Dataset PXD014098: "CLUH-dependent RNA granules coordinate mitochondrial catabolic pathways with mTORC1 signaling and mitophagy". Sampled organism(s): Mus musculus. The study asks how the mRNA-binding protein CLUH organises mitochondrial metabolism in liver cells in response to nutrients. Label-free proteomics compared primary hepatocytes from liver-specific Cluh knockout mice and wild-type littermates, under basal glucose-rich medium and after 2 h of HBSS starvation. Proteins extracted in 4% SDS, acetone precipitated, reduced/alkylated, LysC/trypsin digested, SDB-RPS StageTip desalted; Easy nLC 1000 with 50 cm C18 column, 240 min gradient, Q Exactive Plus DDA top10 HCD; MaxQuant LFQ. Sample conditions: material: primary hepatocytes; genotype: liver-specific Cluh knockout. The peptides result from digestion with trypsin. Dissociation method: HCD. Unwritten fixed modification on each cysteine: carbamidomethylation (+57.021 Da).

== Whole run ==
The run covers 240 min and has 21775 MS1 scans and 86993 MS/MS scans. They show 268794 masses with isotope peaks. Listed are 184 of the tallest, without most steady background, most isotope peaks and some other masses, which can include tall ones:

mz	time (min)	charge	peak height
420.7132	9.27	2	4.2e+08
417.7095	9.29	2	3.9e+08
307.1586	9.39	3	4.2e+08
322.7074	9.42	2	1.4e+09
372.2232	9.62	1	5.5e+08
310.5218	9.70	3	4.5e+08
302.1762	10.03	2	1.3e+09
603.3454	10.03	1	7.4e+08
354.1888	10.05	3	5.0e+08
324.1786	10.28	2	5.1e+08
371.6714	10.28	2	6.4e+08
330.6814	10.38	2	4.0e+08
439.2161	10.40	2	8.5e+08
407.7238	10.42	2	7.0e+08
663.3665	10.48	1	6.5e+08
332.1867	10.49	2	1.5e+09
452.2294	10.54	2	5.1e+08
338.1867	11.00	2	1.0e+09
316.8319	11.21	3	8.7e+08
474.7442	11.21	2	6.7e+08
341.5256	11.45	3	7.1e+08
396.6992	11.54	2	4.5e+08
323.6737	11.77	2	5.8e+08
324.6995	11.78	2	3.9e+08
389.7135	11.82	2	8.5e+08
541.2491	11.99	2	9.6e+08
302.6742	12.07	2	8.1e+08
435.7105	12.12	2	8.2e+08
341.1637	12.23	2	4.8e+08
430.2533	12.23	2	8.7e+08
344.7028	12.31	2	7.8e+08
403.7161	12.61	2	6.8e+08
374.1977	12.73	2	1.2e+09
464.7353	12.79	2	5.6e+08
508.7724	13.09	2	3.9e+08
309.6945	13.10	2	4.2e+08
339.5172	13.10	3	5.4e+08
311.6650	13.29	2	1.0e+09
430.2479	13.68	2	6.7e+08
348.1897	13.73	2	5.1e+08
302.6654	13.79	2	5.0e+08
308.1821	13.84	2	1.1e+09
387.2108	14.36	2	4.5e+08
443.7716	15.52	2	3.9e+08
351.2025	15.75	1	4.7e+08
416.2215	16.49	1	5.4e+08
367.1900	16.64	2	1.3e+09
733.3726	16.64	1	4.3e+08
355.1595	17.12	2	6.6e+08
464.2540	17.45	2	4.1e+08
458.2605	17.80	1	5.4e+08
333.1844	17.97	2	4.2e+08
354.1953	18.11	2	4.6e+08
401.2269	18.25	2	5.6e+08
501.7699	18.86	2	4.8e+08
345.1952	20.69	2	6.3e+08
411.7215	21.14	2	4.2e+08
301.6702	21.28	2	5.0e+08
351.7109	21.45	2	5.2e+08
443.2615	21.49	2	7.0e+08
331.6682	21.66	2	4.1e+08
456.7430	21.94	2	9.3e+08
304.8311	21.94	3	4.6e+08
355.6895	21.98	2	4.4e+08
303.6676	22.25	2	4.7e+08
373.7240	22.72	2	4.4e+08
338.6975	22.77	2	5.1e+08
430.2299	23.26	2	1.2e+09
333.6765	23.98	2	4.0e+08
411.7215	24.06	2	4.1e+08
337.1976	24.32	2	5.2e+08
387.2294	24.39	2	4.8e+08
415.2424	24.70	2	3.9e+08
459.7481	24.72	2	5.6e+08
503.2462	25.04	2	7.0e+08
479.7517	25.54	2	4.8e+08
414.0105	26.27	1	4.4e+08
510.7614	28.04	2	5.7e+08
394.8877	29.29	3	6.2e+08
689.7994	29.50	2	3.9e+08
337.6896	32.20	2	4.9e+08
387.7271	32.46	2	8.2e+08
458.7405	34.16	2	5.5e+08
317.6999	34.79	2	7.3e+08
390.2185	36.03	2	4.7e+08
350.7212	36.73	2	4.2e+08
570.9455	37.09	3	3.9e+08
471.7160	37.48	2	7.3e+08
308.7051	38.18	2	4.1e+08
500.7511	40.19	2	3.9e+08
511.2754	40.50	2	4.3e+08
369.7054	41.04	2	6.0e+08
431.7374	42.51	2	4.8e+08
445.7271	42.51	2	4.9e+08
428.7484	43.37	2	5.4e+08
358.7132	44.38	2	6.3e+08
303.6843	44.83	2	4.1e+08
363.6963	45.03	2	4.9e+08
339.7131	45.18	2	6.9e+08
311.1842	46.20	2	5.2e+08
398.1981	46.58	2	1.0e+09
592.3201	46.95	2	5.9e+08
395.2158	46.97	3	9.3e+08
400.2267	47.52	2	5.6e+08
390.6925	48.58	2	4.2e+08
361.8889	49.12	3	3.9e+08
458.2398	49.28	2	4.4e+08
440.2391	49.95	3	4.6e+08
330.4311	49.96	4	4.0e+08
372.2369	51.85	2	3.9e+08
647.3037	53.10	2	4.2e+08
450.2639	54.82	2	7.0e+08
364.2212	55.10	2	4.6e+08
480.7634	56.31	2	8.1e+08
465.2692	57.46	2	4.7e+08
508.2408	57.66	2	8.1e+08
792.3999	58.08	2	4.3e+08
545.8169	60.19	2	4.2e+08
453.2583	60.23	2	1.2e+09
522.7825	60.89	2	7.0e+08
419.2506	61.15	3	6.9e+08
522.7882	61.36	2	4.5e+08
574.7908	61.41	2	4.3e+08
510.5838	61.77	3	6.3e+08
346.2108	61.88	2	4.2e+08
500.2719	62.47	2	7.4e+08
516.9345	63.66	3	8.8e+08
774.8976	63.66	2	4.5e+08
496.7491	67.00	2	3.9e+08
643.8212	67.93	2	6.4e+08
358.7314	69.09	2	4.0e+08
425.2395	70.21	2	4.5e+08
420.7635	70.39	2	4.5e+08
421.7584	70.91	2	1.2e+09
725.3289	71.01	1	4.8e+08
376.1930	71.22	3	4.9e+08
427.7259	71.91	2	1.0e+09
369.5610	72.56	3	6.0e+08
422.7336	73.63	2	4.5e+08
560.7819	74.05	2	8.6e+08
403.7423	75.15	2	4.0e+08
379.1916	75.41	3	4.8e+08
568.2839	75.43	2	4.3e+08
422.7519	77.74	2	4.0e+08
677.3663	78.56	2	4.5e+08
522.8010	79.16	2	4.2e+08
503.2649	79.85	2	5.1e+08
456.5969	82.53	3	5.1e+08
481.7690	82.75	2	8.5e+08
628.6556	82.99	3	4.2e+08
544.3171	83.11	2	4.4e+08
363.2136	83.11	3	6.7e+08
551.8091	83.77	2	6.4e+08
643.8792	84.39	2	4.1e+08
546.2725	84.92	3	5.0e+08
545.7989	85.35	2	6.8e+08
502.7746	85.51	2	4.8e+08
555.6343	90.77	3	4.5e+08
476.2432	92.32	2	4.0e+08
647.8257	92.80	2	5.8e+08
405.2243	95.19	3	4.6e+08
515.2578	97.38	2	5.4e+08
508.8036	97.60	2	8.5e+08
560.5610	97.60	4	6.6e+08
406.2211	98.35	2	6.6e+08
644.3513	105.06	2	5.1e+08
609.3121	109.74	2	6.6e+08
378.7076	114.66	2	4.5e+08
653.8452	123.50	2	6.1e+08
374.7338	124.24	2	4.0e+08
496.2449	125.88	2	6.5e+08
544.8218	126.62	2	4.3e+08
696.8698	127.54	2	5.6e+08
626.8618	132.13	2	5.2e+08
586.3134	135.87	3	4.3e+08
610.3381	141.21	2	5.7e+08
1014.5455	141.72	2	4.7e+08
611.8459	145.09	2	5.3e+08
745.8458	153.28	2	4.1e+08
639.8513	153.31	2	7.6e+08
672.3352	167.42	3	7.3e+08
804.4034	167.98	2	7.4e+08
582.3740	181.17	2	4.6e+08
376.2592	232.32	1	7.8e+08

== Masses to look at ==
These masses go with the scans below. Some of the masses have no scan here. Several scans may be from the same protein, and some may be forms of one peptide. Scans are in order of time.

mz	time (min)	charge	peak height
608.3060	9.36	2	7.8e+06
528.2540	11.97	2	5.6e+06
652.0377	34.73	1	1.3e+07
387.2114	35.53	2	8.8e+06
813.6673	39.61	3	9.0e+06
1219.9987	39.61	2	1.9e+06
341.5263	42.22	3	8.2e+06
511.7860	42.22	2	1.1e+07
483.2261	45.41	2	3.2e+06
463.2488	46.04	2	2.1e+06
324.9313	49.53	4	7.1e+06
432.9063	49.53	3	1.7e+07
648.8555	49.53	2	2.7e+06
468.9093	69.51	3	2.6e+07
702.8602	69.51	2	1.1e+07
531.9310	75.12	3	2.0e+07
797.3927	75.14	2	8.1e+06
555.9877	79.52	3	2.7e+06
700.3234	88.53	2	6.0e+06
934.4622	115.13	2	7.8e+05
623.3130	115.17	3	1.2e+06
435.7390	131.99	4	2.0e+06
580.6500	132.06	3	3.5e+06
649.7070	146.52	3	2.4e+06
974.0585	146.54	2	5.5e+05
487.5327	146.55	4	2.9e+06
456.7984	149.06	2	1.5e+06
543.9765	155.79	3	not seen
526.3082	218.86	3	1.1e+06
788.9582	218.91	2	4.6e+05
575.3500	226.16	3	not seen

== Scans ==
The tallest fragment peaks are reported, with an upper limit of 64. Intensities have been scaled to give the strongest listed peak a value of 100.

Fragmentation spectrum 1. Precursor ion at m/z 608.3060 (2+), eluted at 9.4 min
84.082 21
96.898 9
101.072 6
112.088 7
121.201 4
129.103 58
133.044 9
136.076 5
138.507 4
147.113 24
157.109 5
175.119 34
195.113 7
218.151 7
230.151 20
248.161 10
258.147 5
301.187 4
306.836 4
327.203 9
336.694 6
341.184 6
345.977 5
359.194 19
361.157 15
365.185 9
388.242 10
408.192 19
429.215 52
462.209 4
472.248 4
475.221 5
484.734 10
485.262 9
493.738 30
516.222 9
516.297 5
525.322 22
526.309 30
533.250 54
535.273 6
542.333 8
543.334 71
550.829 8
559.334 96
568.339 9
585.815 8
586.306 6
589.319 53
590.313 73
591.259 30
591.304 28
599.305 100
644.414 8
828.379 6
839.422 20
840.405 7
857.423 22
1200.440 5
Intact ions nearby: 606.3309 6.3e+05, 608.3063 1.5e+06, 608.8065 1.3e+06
Peptide call: no reliable match

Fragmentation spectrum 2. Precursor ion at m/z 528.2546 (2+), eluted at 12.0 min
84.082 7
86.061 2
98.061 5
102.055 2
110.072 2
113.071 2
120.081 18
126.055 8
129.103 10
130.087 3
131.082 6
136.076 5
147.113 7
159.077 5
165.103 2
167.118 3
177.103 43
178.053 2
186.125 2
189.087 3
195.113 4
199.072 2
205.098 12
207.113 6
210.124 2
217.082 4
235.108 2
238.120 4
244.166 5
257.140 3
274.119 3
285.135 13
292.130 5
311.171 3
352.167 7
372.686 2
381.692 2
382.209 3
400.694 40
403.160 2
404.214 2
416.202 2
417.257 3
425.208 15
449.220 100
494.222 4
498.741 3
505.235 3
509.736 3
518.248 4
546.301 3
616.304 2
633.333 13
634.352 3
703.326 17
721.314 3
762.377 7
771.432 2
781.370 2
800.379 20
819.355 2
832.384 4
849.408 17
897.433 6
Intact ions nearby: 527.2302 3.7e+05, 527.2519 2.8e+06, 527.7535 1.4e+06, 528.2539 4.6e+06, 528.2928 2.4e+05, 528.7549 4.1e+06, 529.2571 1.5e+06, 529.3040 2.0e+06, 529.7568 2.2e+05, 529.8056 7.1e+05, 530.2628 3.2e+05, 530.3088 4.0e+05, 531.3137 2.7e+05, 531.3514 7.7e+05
Peptide call: GTPPPSDQEK (confidence 0.99)
Peak identities: 147.113 (y(1) +K) | 404.214 (y(3) +QE) | 703.326 (y(6) +PSD) | 352.167 (y(6)^2) | 800.379 (y(7) +P) | 400.694 (y(7)^2) | 897.433 (y(8) +P) | 449.220 (y(8)^2) | 159.077 (b(2) +GT) | 129.103 (y(1)-18) | 130.087 (y(1)-17) | 238.120 (b(3)-18) | 131.082 (a(2)) | 167.118 (int(PP-28)) | 195.113 (int(PP)) | 494.222 (int(PPPSD)) | 84.082 (imm K-17) | 102.055 (imm E)

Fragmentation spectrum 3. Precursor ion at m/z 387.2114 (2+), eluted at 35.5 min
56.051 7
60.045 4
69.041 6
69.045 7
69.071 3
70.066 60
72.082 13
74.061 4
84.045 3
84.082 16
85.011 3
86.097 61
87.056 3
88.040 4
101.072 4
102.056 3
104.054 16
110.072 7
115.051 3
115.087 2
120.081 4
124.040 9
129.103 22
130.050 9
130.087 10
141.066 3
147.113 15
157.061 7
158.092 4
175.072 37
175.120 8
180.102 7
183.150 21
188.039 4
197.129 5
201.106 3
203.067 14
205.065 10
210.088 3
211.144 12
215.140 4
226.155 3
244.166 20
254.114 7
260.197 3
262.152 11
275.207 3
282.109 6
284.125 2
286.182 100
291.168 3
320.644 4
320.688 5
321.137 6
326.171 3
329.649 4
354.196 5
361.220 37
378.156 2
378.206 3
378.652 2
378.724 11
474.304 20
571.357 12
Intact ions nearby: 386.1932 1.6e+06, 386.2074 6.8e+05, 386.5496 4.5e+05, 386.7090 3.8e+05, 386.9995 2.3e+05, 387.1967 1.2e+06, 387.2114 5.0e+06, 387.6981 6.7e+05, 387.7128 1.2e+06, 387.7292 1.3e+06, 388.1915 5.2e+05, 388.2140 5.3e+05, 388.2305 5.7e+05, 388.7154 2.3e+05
Peptide call: unassigned

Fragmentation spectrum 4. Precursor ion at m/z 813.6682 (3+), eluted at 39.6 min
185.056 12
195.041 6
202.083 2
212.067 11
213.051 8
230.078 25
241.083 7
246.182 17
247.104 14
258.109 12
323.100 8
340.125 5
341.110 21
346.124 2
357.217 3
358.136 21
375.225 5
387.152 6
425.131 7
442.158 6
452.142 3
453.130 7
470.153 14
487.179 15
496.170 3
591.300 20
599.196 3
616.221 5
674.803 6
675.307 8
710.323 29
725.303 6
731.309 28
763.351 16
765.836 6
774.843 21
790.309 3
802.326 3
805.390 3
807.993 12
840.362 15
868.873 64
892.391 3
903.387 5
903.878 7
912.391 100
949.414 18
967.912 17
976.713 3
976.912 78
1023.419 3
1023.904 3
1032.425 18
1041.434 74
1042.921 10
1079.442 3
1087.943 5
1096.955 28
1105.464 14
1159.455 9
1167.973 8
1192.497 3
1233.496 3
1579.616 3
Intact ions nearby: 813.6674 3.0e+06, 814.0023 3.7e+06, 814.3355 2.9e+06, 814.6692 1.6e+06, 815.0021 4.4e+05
Peptide call: DNQEESGMEARNEGEGDSEEVK (confidence 0.99)
Peak identities: 246.182 (y(2) +VK) | 375.225 (y(3) +E) | 591.300 (y(5) +SE) | 763.351 (y(7) +GD) | 892.391 (y(8) +E) | 949.414 (y(9) +G) | 1192.497 (y(11) +NE) | 674.803 (y(12)^2 +R) | 710.323 (y(13)^2 +A) | 774.843 (y(14)^2 +E) | 840.362 (y(15)^2 +M) | 868.873 (y(16)^2 +G) | 912.391 (y(17)^2 +S) | 976.912 (y(18)^2 +E) | 1041.434 (y(19)^2 +E) | 1105.464 (y(20)^2 +Q) | 230.078 (b(2) +DN) | 358.136 (b(3) +Q) | 487.179 (b(4) +E) | 616.221 (b(5) +E) | 357.217 (y(3)-18) | 765.836 (y(14)-18^2) | 903.387 (y(17)-18^2) | 903.878 (y(17)-17^2) | 967.912 (y(18)-18^2) | 1032.425 (y(19)-18^2) | 1096.955 (y(20)-17^2) | 212.067 (b(2)-18) | 213.051 (b(2)-17) | 340.125 (b(3)-18) | 341.110 (b(3)-17) | 470.153 (b(4)-17) | 599.196 (b(5)-17) | 202.083 (a(2)) | 807.993 (precursor-17^3) | 258.109 (int(QE)) | 346.124 (int(EES)) | 387.152 (int(QEE)) | 675.307 (y(12)^2 13C)

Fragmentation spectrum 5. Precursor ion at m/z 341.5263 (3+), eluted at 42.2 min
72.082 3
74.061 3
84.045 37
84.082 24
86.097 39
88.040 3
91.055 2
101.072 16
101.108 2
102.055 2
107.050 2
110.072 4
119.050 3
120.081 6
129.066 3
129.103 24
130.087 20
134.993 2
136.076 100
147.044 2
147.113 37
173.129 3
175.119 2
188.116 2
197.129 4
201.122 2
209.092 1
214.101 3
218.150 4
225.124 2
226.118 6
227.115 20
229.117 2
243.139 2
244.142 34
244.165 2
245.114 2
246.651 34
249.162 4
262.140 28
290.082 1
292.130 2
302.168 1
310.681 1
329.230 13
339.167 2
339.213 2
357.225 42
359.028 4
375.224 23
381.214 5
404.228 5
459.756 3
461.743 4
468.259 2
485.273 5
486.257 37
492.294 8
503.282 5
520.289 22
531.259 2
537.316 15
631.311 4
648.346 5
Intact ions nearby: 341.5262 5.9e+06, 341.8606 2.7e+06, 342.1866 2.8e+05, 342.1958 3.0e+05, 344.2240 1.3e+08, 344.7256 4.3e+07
Peptide call: SRLYQLDK (confidence 0.99)
Peak identities: 147.113 (y(1) +K) | 74.061 (y(1)^2) | 262.140 (y(2) +D) | 375.224 (y(3) +L) | 188.116 (y(3)^2) | 503.282 (y(4) +Q) | 244.142 (b(2) +SR) | 357.225 (b(3) +L) | 520.289 (b(4) +Y) | 648.346 (b(5) +Q) | 129.103 (y(1)-18) | 130.087 (y(1)-17) | 245.114 (y(2)-17) | 485.273 (y(4)-18) | 486.257 (y(4)-17) | 243.139 (y(4)-18^2) | 459.756 (y(7)-17^2) | 227.115 (b(2)-17) | 339.213 (b(3)-18) | 329.230 (a(3)) | 492.294 (a(4)) | 201.122 (int(LD-28)) | 229.117 (int(LD)) | 292.130 (int(YQ)) | 84.045 (imm Q-17) | 84.082 (imm K-17) | 86.097 (imm L/I) | 88.040 (imm D) | 101.072 (imm Q) | 101.108 (imm K) | 136.076 (imm Y)

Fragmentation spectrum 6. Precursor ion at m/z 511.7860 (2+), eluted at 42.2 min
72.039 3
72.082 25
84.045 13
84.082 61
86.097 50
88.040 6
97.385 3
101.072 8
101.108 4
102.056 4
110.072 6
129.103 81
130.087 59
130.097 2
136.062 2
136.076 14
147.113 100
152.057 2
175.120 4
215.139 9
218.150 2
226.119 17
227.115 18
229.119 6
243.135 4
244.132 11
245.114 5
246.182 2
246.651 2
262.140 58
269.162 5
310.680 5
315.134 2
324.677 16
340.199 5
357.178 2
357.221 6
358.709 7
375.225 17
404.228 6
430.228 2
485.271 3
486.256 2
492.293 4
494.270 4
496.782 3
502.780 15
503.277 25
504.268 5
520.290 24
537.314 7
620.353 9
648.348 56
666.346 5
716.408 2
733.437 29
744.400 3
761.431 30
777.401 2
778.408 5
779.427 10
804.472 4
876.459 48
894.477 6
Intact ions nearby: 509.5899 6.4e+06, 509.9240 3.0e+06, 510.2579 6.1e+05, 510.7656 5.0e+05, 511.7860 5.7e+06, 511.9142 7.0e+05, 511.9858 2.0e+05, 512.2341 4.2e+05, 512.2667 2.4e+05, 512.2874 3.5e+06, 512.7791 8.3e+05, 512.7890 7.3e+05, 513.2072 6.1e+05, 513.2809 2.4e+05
The same neutral mass as scan 5, in a different charge state and at about the same time. Shared peaks include scan 5's b(4), b(5), y(1), y(2) and y(3).
Peptide call: SRLYQLDK (confidence 0.99)
Peak identities: 147.113 (y(1) +K) | 262.140 (y(2) +D) | 375.225 (y(3) +L) | 666.346 (y(5) +YQ) | 779.427 (y(6) +L) | 520.290 (b(4)) | 648.348 (b(5) +Q) | 324.677 (b(5)^2) | 761.431 (b(6) +L) | 876.459 (b(7) +D) | 129.103 (y(1)-18) | 130.087 (y(1)-17) | 244.132 (y(2)-18) | 245.114 (y(2)-17) | 485.271 (y(4)-18) | 486.256 (y(4)-17) | 227.115 (b(2)-17) | 340.199 (b(3)-17) | 744.400 (b(6)-17) | 492.293 (a(4)) | 620.353 (a(5)) | 733.437 (a(6)) | 502.780 (precursor-18^2) | 229.119 (int(LD)) | 357.178 (int(QLD)) | 84.045 (imm Q-17) | 84.082 (imm K-17) | 86.097 (imm L/I) | 88.040 (imm D) | 101.072 (imm Q) | 101.108 (imm K) | 136.076 (imm Y)

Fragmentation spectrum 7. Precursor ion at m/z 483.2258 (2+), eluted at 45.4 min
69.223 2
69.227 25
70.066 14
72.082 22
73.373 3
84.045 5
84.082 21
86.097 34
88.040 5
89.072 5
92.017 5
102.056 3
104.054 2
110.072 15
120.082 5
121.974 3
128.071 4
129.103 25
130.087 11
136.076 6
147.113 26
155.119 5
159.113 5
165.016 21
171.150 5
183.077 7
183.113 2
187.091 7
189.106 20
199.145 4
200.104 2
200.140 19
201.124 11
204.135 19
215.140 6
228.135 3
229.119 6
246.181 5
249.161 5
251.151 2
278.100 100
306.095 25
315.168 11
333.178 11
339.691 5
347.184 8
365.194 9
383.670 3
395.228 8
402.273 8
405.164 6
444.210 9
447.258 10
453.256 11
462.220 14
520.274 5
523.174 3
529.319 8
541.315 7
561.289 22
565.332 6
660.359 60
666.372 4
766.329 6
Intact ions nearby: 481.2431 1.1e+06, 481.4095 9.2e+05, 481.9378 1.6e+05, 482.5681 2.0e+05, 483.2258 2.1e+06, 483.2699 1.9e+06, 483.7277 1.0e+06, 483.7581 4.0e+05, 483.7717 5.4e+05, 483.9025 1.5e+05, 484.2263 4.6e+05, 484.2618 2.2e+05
Peptide call: unassigned

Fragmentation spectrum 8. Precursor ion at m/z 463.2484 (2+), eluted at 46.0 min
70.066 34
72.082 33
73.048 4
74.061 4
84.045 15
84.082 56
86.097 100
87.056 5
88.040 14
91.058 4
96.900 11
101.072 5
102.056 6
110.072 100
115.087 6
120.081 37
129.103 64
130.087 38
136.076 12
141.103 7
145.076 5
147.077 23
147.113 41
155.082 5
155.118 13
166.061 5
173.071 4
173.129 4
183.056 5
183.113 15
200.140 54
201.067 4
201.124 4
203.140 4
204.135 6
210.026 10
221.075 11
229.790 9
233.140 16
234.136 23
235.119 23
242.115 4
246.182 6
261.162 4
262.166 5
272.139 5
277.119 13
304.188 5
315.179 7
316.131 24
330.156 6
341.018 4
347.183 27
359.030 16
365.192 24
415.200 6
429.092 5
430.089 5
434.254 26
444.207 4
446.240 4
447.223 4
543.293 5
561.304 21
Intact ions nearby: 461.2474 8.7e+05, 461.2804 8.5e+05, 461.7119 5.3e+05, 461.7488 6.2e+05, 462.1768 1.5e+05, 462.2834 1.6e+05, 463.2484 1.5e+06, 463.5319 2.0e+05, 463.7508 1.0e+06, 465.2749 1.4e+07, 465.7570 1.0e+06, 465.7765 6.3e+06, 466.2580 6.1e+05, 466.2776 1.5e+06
Peptide call: unidentified

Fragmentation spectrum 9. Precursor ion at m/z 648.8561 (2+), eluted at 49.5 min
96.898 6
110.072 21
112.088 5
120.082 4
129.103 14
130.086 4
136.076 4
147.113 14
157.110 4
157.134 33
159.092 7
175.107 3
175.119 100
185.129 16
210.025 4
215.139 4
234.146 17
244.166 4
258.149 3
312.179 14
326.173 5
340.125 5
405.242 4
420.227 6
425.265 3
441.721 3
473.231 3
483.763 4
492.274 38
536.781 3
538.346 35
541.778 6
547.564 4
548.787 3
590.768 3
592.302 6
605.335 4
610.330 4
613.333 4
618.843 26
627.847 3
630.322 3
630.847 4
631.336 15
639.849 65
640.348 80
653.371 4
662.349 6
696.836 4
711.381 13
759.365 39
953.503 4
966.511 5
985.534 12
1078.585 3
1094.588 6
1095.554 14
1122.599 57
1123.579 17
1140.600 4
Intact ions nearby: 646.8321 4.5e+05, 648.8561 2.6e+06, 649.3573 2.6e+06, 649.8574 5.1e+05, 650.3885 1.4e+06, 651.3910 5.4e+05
Peptide call: AIESSRDLLHR (confidence 0.99)
Peak identities: 175.119 (y(1) +R) | 312.179 (y(2) +H) | 425.265 (y(3) +L) | 538.346 (y(4) +L) | 653.371 (y(5) +D) | 405.242 (y(6)^2 +R) | 492.274 (y(8)^2 +SS) | 613.333 (y(10)^2 +IE) | 185.129 (b(2) +AI) | 759.365 (b(7)) | 985.534 (b(9) +LL) | 1122.599 (b(10) +H) | 157.110 (y(1)-18) | 966.511 (y(8)-17) | 483.763 (y(8)-17^2) | 1095.554 (y(9)-17) | 157.134 (a(2)) | 639.849 (precursor-18^2) | 640.348 (precursor-17^2) | 110.072 (imm H) | 112.088 (imm R-17)

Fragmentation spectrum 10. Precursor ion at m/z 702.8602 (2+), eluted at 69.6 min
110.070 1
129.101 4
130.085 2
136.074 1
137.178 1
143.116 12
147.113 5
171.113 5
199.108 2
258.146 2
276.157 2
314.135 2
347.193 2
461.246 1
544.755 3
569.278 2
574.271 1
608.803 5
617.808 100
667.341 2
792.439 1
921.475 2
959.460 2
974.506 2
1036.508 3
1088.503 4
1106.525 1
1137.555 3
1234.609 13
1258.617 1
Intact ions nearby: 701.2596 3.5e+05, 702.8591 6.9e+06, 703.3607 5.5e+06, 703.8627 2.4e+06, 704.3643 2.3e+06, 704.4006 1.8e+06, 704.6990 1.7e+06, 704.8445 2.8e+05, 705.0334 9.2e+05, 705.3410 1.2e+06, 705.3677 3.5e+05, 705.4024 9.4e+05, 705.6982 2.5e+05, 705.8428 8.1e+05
Peptide call: AVPTDEARAFAEK (confidence 0.99)
Peak identities: 147.113 (y(1) +K) | 276.157 (y(2) +E) | 347.193 (y(3) +A) | 792.439 (y(7)) | 921.475 (y(8) +E) | 461.246 (y(8)^2) | 1036.508 (y(9) +D) | 1137.555 (y(10) +T) | 569.278 (y(10)^2) | 1234.609 (y(11) +P) | 617.808 (y(11)^2) | 667.341 (y(12)^2 +V) | 171.113 (b(2) +AV) | 1258.617 (b(12)) | 130.085 (y(1)-17) | 258.146 (y(2)-18) | 608.803 (y(11)-18^2) | 143.116 (a(2)) | 199.108 (int(PT)) | 314.135 (int(PTD))

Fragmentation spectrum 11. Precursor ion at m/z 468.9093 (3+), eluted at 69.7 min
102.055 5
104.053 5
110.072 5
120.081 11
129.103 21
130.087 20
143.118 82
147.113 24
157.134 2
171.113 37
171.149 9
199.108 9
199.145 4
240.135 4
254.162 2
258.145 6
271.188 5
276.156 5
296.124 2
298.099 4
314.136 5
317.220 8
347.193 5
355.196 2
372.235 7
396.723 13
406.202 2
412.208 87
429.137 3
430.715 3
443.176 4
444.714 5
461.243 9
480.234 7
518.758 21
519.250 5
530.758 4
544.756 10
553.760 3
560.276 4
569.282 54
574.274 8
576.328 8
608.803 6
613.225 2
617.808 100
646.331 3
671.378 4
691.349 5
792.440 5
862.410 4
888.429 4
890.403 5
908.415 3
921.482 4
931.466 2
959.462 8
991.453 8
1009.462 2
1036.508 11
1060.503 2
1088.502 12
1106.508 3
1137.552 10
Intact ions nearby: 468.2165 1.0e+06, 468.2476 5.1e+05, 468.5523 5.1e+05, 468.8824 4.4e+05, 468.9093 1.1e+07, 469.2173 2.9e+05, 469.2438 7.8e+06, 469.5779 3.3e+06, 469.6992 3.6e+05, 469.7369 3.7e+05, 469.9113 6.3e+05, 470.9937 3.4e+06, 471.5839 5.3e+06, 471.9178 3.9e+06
The same neutral mass as scan 10, in a different charge state and at about the same time. The peaks in common include scan 10's y(3), y(7), y(8), y(8)^2, y(9), y(10), y(10)^2 and y(11)^2.
Peptide call: AVPTDEARAFAEK (confidence 0.99)
Peak identities: 147.113 (y(1) +K) | 276.156 (y(2) +E) | 347.193 (y(3) +A) | 792.440 (y(7)) | 396.723 (y(7)^2) | 921.482 (y(8) +E) | 461.243 (y(8)^2) | 1036.508 (y(9) +D) | 518.758 (y(9)^2) | 1137.552 (y(10) +T) | 569.282 (y(10)^2) | 617.808 (y(11)^2 +P) | 412.208 (y(11)^3) | 171.113 (b(2) +AV) | 129.103 (y(1)-18) | 130.087 (y(1)-17) | 258.145 (y(2)-18) | 560.276 (y(10)-18^2) | 608.803 (y(11)-18^2) | 143.118 (a(2)) | 199.108 (int(PT)) | 296.124 (int(PTD-18)) | 314.136 (int(PTD)) | 443.176 (int(PTDE)) | 102.055 (imm E) | 120.081 (imm F)

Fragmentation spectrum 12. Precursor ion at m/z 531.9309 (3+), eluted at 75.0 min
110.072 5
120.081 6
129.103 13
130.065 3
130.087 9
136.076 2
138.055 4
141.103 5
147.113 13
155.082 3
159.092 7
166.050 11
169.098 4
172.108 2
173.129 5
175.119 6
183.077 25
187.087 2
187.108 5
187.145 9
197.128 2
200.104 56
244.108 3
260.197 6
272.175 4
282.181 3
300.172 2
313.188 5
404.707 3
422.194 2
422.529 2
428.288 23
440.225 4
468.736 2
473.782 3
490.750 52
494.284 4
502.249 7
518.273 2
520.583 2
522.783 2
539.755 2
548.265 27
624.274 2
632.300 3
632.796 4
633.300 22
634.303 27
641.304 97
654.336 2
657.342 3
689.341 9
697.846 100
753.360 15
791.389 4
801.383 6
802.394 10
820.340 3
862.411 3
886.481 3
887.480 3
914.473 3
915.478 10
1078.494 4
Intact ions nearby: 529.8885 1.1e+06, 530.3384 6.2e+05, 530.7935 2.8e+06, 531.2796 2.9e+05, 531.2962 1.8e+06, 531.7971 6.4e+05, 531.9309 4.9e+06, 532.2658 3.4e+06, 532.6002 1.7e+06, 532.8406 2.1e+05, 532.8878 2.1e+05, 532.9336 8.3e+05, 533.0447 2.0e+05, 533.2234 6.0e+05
Peptide call: AQIWDTAGQERYR (confidence 0.99)
Peak identities: 175.119 (y(1) +R) | 494.284 (y(3) +RY) | 404.707 (y(6)^2 +GQE) | 440.225 (y(7)^2 +A) | 490.750 (y(8)^2 +T) | 548.265 (y(9)^2 +D) | 641.304 (y(10)^2 +W) | 697.846 (y(11)^2 +I) | 200.104 (b(2) +AQ) | 313.188 (b(3) +I) | 791.389 (y(6)-17) | 862.411 (y(7)-17) | 1078.494 (y(9)-17) | 539.755 (y(9)-17^2) | 632.300 (y(10)-18^2) | 632.796 (y(10)-17^2) | 753.360 (y(12)-17^2) | 183.077 (b(2)-17) | 172.108 (a(2)) | 272.175 (int(IW-28)) | 300.172 (int(IW)) | 136.076 (imm Y) | 159.092 (imm W)
Looks chimeric with: DVFRDPALK, charge 2, m/z 530.79; its peaks: 147.113 (y(1)) | 260.197 (y(2)) | 428.288 (y(4)) | 518.273 (b(4)) | 633.300 (b(5)) | 914.473 (b(8))

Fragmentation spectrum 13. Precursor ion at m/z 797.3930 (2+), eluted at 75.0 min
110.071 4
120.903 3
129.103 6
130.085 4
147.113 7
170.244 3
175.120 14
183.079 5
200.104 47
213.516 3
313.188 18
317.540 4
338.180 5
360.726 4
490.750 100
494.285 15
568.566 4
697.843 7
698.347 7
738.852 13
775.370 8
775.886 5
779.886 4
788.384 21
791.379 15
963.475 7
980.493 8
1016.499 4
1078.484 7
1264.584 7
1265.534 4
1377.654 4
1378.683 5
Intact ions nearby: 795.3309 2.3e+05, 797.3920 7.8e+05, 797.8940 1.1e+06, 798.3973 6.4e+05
The same neutral mass as scan 12, at another charge and at about the same time. Recurring here: that scan's b(2), b(3), y(1), y(3), y(8)^2 and y(11)^2.
Peptide call: AQIWDTAGQERYR (confidence 0.99)
Peak identities: 175.120 (y(1) +R) | 338.180 (y(2) +Y) | 494.285 (y(3) +R) | 980.493 (y(8)) | 490.750 (y(8)^2) | 697.843 (y(11)^2 +IWD) | 200.104 (b(2) +AQ) | 313.188 (b(3) +I) | 791.379 (y(6)-17) | 963.475 (y(8)-17) | 1078.484 (y(9)-17) | 1264.584 (y(10)-17) | 1377.654 (y(11)-17) | 183.079 (b(2)-17) | 788.384 (precursor-18^2) | 698.347 (y(11)^2 13C)

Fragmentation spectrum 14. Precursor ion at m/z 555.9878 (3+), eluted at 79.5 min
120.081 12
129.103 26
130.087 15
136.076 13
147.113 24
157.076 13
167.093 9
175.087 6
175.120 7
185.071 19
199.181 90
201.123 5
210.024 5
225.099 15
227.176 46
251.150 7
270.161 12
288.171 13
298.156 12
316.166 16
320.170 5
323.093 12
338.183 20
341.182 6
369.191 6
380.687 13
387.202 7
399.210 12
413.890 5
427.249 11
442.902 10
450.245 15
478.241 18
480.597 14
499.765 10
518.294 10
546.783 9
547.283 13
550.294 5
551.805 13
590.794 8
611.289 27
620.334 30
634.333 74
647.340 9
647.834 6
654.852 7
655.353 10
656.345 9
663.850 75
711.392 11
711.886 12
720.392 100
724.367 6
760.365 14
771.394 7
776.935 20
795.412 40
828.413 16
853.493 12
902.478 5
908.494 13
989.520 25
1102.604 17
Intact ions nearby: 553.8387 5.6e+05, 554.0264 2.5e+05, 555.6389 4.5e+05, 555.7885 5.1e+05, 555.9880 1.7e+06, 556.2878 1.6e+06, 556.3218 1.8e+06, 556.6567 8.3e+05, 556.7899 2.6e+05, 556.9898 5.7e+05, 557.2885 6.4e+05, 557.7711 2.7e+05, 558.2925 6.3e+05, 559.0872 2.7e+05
Peptide call: LLISHLSGIRHYEK (confidence 0.99)
Peak identities: 147.113 (y(1) +K) | 902.478 (y(7)) | 989.520 (y(8) +S) | 1102.604 (y(9) +L) | 551.805 (y(9)^2) | 620.334 (y(10)^2 +H) | 663.850 (y(11)^2 +S) | 442.902 (y(11)^3) | 720.392 (y(12)^2 +I) | 480.597 (y(12)^3) | 776.935 (y(13)^2 +L) | 518.294 (y(13)^3) | 227.176 (b(2) +LL) | 129.103 (y(1)-18) | 130.087 (y(1)-17) | 654.852 (y(11)-18^2) | 711.392 (y(12)-18^2) | 711.886 (y(12)-17^2) | 199.181 (a(2)) | 201.123 (int(IS)) | 225.099 (int(SH)) | 251.150 (int(HL)) | 320.170 (int(ISH-18)) | 338.183 (int(ISH)) | 136.076 (imm Y) | 655.353 (y(11)-18^2 13C)

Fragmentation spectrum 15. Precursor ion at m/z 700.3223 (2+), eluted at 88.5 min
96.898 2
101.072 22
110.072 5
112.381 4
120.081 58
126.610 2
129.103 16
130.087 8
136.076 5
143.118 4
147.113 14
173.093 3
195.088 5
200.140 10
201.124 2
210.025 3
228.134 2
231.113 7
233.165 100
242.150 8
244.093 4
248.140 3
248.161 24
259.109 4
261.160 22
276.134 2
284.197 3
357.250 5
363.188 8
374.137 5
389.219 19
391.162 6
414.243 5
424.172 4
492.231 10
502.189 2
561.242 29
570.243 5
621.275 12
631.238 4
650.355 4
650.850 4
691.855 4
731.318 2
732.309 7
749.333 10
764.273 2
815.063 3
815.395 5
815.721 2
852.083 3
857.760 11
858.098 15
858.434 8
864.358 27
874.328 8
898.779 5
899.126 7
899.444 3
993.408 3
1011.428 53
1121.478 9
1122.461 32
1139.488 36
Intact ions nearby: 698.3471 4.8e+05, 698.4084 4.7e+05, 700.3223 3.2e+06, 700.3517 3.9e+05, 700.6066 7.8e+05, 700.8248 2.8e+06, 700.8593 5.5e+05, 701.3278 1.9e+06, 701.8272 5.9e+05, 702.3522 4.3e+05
Peptide call: FIQFDQEEDTK (confidence 0.99)
Peak identities: 147.113 (y(1) +K) | 248.161 (y(2) +T) | 363.188 (y(3) +D) | 492.231 (y(4) +E) | 621.275 (y(5) +E) | 749.333 (y(6) +Q) | 864.358 (y(7) +D) | 1011.428 (y(8) +F) | 1139.488 (y(9) +Q) | 570.243 (y(9)^2) | 261.160 (b(2) +FI) | 389.219 (b(3) +Q) | 129.103 (y(1)-18) | 130.087 (y(1)-17) | 731.318 (y(6)-18) | 732.309 (y(6)-17) | 424.172 (y(7)-17^2) | 1121.478 (y(9)-18) | 1122.461 (y(9)-17) | 561.242 (y(9)-18^2) | 233.165 (a(2)) | 242.150 (int(IQ)) | 244.093 (int(DQ)) | 248.140 (int(QF-28)) | 276.134 (int(QF)) | 391.162 (int(QFD)) | 101.072 (imm Q) | 120.081 (imm F)

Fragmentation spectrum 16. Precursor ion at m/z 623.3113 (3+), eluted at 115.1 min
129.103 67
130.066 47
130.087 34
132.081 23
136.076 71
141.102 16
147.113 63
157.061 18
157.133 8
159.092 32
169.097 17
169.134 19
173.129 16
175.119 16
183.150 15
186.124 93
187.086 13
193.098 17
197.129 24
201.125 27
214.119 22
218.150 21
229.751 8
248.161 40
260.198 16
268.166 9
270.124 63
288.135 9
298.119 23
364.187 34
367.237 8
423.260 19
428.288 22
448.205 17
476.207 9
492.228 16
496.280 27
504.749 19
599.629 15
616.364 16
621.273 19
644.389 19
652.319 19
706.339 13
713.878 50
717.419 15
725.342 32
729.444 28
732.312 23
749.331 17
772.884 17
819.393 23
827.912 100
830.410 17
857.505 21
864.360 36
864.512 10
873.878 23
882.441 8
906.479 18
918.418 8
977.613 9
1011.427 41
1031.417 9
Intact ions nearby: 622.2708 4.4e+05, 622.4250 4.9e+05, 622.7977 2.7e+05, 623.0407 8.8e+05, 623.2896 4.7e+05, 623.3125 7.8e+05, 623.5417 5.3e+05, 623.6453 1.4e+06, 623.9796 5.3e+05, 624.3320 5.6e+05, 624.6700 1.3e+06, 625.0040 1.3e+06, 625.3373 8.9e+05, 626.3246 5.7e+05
Compared with scan 15, the neutral mass is about 468.28 Da heavier. The peaks in common include scan 15's y(1), y(2), y(4), y(5), y(6), y(7) and y(8). Shifted by that mass: that scan's b(2) to 729.444 (b(6) here), b(3) to 857.505 (b(7) here).
Peptide call: NVVRFIQFDQEEDTK (confidence 0.99)
Peak identities: 147.113 (y(1) +K) | 248.161 (y(2) +T) | 492.228 (y(4) +ED) | 621.273 (y(5) +E) | 749.331 (y(6) +Q) | 864.360 (y(7) +D) | 1011.427 (y(8) +F) | 827.912 (y(13)^2) | 214.119 (b(2) +NV) | 616.364 (b(5) +VRF) | 729.444 (b(6) +I) | 857.505 (b(7) +Q) | 129.103 (y(1)-18) | 130.087 (y(1)-17) | 732.312 (y(6)-17) | 819.393 (y(13)-17^2) | 186.124 (a(2))

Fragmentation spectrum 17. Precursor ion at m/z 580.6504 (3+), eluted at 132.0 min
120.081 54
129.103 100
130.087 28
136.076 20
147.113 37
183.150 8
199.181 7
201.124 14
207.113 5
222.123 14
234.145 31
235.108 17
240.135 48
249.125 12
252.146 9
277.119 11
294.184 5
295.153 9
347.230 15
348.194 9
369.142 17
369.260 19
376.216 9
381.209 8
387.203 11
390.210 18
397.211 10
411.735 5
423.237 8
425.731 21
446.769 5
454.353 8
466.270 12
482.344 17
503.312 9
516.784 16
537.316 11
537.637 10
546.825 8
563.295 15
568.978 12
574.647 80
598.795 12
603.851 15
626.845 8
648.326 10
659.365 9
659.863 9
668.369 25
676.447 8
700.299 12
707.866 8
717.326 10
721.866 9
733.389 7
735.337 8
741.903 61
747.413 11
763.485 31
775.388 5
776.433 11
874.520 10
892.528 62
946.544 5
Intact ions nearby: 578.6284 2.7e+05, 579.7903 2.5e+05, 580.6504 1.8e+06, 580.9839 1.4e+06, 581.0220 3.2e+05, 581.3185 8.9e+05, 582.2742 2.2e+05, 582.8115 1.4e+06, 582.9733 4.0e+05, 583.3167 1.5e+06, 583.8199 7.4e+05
Peptide call: EKFENSIESLRLFK (confidence 0.99)
Peak identities: 147.113 (y(1) +K) | 294.184 (y(2) +F) | 676.447 (y(5) +LRL) | 763.485 (y(6) +S) | 892.528 (y(7) +E) | 446.769 (y(7)^2) | 503.312 (y(8)^2 +I) | 546.825 (y(9)^2 +S) | 603.851 (y(10)^2 +N) | 668.369 (y(11)^2 +E) | 741.903 (y(12)^2 +F) | 537.637 (y(13)^3 +K) | 735.337 (b(6)) | 129.103 (y(1)-18) | 130.087 (y(1)-17) | 874.520 (y(7)-18) | 659.365 (y(11)-18^2) | 659.863 (y(11)-17^2) | 733.389 (y(12)-17^2) | 240.135 (b(2)-18) | 387.203 (b(3)-18) | 717.326 (b(6)-18) | 574.647 (precursor-18^3) | 201.124 (int(SI)) | 249.125 (int(FE-28)) | 277.119 (int(FE)) | 120.081 (imm F)

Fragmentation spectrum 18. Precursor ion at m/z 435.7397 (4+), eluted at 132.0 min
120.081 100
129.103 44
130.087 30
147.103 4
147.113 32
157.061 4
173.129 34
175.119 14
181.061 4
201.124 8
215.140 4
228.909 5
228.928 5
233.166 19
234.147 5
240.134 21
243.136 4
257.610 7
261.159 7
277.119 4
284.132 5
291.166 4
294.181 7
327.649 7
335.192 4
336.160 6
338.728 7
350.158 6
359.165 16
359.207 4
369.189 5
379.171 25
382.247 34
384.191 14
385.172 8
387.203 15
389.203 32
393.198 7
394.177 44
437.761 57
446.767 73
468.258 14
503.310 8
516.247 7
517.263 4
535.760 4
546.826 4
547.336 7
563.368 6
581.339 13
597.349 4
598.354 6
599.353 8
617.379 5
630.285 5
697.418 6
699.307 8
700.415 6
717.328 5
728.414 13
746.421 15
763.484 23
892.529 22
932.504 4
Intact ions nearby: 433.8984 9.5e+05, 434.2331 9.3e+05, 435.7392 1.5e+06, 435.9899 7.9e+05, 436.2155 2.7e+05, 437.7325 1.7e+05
Same neutral mass as scan 17, at another charge and at about the same time. The peaks in common include scan 17's y(1), y(2), y(6), y(7), y(7)^2, y(8)^2 and y(9)^2.
Peptide call: EKFENSIESLRLFK (confidence 0.99)
Peak identities: 147.113 (y(1) +K) | 294.181 (y(2) +F) | 563.368 (y(4) +RL) | 338.728 (y(5)^2 +L) | 763.484 (y(6) +S) | 382.247 (y(6)^2) | 892.529 (y(7) +E) | 446.767 (y(7)^2) | 503.310 (y(8)^2 +I) | 546.826 (y(9)^2 +S) | 129.103 (y(1)-18) | 130.087 (y(1)-17) | 437.761 (y(7)-18^2) | 240.134 (b(2)-18) | 387.203 (b(3)-18) | 516.247 (b(4)-18) | 630.285 (b(5)-18) | 717.328 (b(6)-18) | 359.165 (b(6)-18^2) | 173.129 (int(SI-28)) | 201.124 (int(SI)) | 215.140 (int(IE-28)) | 233.166 (int(LF-28)) | 243.136 (int(IE)) | 261.159 (int(LF)) | 277.119 (int(FE)) | 120.081 (imm F)

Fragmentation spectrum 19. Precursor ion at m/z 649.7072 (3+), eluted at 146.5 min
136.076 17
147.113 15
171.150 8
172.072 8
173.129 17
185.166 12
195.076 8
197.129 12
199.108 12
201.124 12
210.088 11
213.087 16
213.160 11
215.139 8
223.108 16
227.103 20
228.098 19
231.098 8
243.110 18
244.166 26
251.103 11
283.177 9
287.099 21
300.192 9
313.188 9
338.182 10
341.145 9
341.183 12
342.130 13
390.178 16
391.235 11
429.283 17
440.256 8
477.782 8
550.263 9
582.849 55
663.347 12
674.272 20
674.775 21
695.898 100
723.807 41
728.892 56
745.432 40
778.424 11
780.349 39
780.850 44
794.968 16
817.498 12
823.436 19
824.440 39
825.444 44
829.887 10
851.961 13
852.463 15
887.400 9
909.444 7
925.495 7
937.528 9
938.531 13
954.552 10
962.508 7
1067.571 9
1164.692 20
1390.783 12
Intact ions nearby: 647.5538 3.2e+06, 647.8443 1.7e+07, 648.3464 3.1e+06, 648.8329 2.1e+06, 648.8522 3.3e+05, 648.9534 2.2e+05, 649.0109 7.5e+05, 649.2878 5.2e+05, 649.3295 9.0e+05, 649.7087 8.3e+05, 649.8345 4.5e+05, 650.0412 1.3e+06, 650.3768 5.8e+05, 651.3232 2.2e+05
Peptide call: GTSIVVPEPLHFQLPGKK (confidence 0.90)
Peak identities: 147.113 (y(1) +K) | 429.283 (y(4) +PGK) | 817.498 (y(7) +FQL) | 954.552 (y(8) +H) | 477.782 (y(8)^2) | 1164.692 (y(10) +PL) | 582.849 (y(10)^2) | 1390.783 (y(12) +PE) | 695.898 (y(12)^2) | 745.432 (y(13)^2 +V) | 794.968 (y(14)^2 +V) | 937.528 (y(8)-17) | 228.098 (b(3)-18) | 341.183 (b(4)-18) | 440.256 (b(5)-18) | 283.177 (int(PGK)) | 300.192 (int(SIV))

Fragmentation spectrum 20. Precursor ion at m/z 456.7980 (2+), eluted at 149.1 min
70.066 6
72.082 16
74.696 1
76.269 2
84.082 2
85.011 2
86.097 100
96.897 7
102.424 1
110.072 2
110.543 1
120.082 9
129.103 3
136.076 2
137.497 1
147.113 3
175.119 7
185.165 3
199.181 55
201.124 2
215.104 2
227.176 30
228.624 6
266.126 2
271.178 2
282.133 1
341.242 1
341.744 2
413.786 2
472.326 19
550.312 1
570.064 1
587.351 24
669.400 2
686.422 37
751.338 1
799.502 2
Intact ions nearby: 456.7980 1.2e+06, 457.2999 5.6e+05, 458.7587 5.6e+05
Peptide call: LLVDAILR (confidence 0.85)
Peak identities: 175.119 (y(1) +R) | 472.326 (y(4) +AIL) | 587.351 (y(5) +D) | 686.422 (y(6) +V) | 799.502 (y(7) +L) | 227.176 (b(2) +LL) | 271.178 (y(2)-17) | 669.400 (y(6)-17) | 199.181 (a(2)) | 215.104 (int(VD)) | 72.082 (imm V) | 86.097 (imm L/I)

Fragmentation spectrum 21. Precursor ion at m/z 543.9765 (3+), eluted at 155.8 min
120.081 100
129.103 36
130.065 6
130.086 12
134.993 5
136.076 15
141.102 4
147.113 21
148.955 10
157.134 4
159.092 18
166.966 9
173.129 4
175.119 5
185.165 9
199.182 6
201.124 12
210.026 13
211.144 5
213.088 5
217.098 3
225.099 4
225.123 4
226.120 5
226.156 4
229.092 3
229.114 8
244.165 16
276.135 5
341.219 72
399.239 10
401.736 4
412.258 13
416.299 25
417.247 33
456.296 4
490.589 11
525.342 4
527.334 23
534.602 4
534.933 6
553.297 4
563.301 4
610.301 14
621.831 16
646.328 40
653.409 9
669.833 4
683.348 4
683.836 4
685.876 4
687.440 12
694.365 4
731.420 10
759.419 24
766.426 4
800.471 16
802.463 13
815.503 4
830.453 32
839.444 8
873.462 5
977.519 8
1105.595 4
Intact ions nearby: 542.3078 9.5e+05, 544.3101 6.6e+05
Peptide call: IRGGFDLAFQLAPPK (confidence 0.99)
Peak identities: 147.113 (y(1) +K) | 244.165 (y(2) +P) | 341.219 (y(3) +P) | 412.258 (y(4) +A) | 525.342 (y(5) +L) | 653.409 (y(6) +Q) | 800.471 (y(7) +F) | 646.328 (b(6)) | 759.419 (b(7) +L) | 830.453 (b(8) +A) | 977.519 (b(9) +F) | 1105.595 (b(10) +Q) | 553.297 (b(10)^2) | 129.103 (y(1)-18) | 130.086 (y(1)-17) | 226.156 (y(2)-18) | 731.420 (a(7)) | 802.463 (a(8)) | 276.135 (int(FQ)) | 120.081 (imm F)

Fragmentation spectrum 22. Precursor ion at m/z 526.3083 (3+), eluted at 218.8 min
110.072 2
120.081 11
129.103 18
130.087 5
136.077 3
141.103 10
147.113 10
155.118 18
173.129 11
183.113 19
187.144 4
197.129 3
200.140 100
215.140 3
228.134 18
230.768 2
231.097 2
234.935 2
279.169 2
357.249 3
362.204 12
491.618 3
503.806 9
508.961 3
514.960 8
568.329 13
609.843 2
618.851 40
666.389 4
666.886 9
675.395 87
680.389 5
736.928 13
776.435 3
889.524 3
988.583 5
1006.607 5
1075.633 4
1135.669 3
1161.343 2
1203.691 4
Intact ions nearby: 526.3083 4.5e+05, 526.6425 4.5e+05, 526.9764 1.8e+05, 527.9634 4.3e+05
Peptide call: NILTEIYRIVSQK (confidence 0.99)
Peak identities: 147.113 (y(1) +K) | 362.204 (y(3) +SQ) | 1006.607 (y(8)) | 503.806 (y(8)^2) | 568.329 (y(9)^2 +E) | 618.851 (y(10)^2 +T) | 675.395 (y(11)^2 +L) | 228.134 (b(2) +NI) | 129.103 (y(1)-18) | 130.087 (y(1)-17) | 279.169 (y(5)-17^2) | 609.843 (y(10)-18^2) | 666.886 (y(11)-17^2) | 666.389 (b(6)-18) | 200.140 (a(2)) | 187.144 (int(LT-28)) | 197.129 (int(LT-18)) | 215.140 (int(LT)) | 231.097 (int(TE)) | 136.077 (imm Y)

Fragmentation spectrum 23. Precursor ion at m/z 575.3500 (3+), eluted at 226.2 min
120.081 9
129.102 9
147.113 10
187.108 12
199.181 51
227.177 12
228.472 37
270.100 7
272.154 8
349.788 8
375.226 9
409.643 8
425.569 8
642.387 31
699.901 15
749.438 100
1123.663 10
Peptide call: LLVDAILRQLVDVEK (confidence 0.90)
Peak identities: 147.113 (y(1) +K) | 375.226 (y(3) +VE) | 642.387 (y(11)^2) | 699.901 (y(12)^2 +D) | 749.438 (y(13)^2 +V) | 227.177 (b(2) +LL) | 129.102 (y(1)-18) | 199.181 (a(2))

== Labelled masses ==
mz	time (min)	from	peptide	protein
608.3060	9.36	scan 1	unlabelled	-
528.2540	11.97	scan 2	GTPPPSDQEK	Lactb
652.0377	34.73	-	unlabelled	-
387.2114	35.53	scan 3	unlabelled	-
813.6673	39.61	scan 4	DNQEESGMEARNEGEGDSEEVK	Zmpste24
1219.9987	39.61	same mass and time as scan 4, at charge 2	DNQEESGMEARNEGEGDSEEVK	Zmpste24
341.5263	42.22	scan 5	SRLYQLDK	Zmpste24
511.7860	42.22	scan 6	SRLYQLDK	Zmpste24
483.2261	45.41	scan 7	unlabelled	-
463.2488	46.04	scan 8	unlabelled	-
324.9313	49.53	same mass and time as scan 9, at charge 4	AIESSRDLLHR	Lactb
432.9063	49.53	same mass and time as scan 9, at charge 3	AIESSRDLLHR	Lactb
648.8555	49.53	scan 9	AIESSRDLLHR	Lactb
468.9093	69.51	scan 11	AVPTDEARAFAEK	Rab11b (or a close relative)
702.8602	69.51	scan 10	AVPTDEARAFAEK	Rab11b (or a close relative)
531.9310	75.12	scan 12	AQIWDTAGQERYR	Rab11b (or a close relative)
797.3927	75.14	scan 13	AQIWDTAGQERYR	Rab11b (or a close relative)
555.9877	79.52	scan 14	LLISHLSGIRHYEK	Lactb
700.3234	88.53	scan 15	FIQFDQEEDTK	Ufsp2
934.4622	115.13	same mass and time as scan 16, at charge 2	NVVRFIQFDQEEDTK	Ufsp2
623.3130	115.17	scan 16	NVVRFIQFDQEEDTK	Ufsp2
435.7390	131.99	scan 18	EKFENSIESLRLFK	Lactb
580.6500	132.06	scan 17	EKFENSIESLRLFK	Lactb
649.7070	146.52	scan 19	GTSIVVPEPLHFQLPGKK	Ufsp2
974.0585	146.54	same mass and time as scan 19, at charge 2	GTSIVVPEPLHFQLPGKK	Ufsp2
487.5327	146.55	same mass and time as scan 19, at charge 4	GTSIVVPEPLHFQLPGKK	Ufsp2
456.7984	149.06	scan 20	LLVDAILR	Ufsp2
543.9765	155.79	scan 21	IRGGFDLAFQLAPPK	Ufsp2
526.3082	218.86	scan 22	NILTEIYRIVSQK	Rab11b
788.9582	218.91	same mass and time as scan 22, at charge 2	NILTEIYRIVSQK	Rab11b
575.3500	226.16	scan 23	LLVDAILRQLVDVEK	Ufsp2

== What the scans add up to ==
- Scans 2, 9, 14, 17 and 18: 4 peptides of Serine beta-lactamase-like protein LACTB, mitochondrial (Lactb, Q9EP89). These scans cover residues 105-115, 210-223, 242-251 and 300-313 of its 551 residues.
- Scans 4, 5 and 6: 2 peptides of CAAX prenyl protease 1 homolog (Zmpste24, Q80W54). These scans cover residues 67-74 and 293-314 of its 475 residues.
- Scans 10, 11, 12, 13 and 22: 3 peptides of Ras-related protein Rab-11B (Rab11b, P46638). These scans cover residues 62-74, 133-145 and 167-179 of its 218 residues. 2 of the peptides could also come from a close relative.
- Scans 15, 16, 19, 20, 21 and 23: 6 peptides of Ufm1-specific protease 2 (Ufsp2, Q99K23). These scans cover residues 7-21, 75-89, 160-174 and 182-199 of its 461 residues.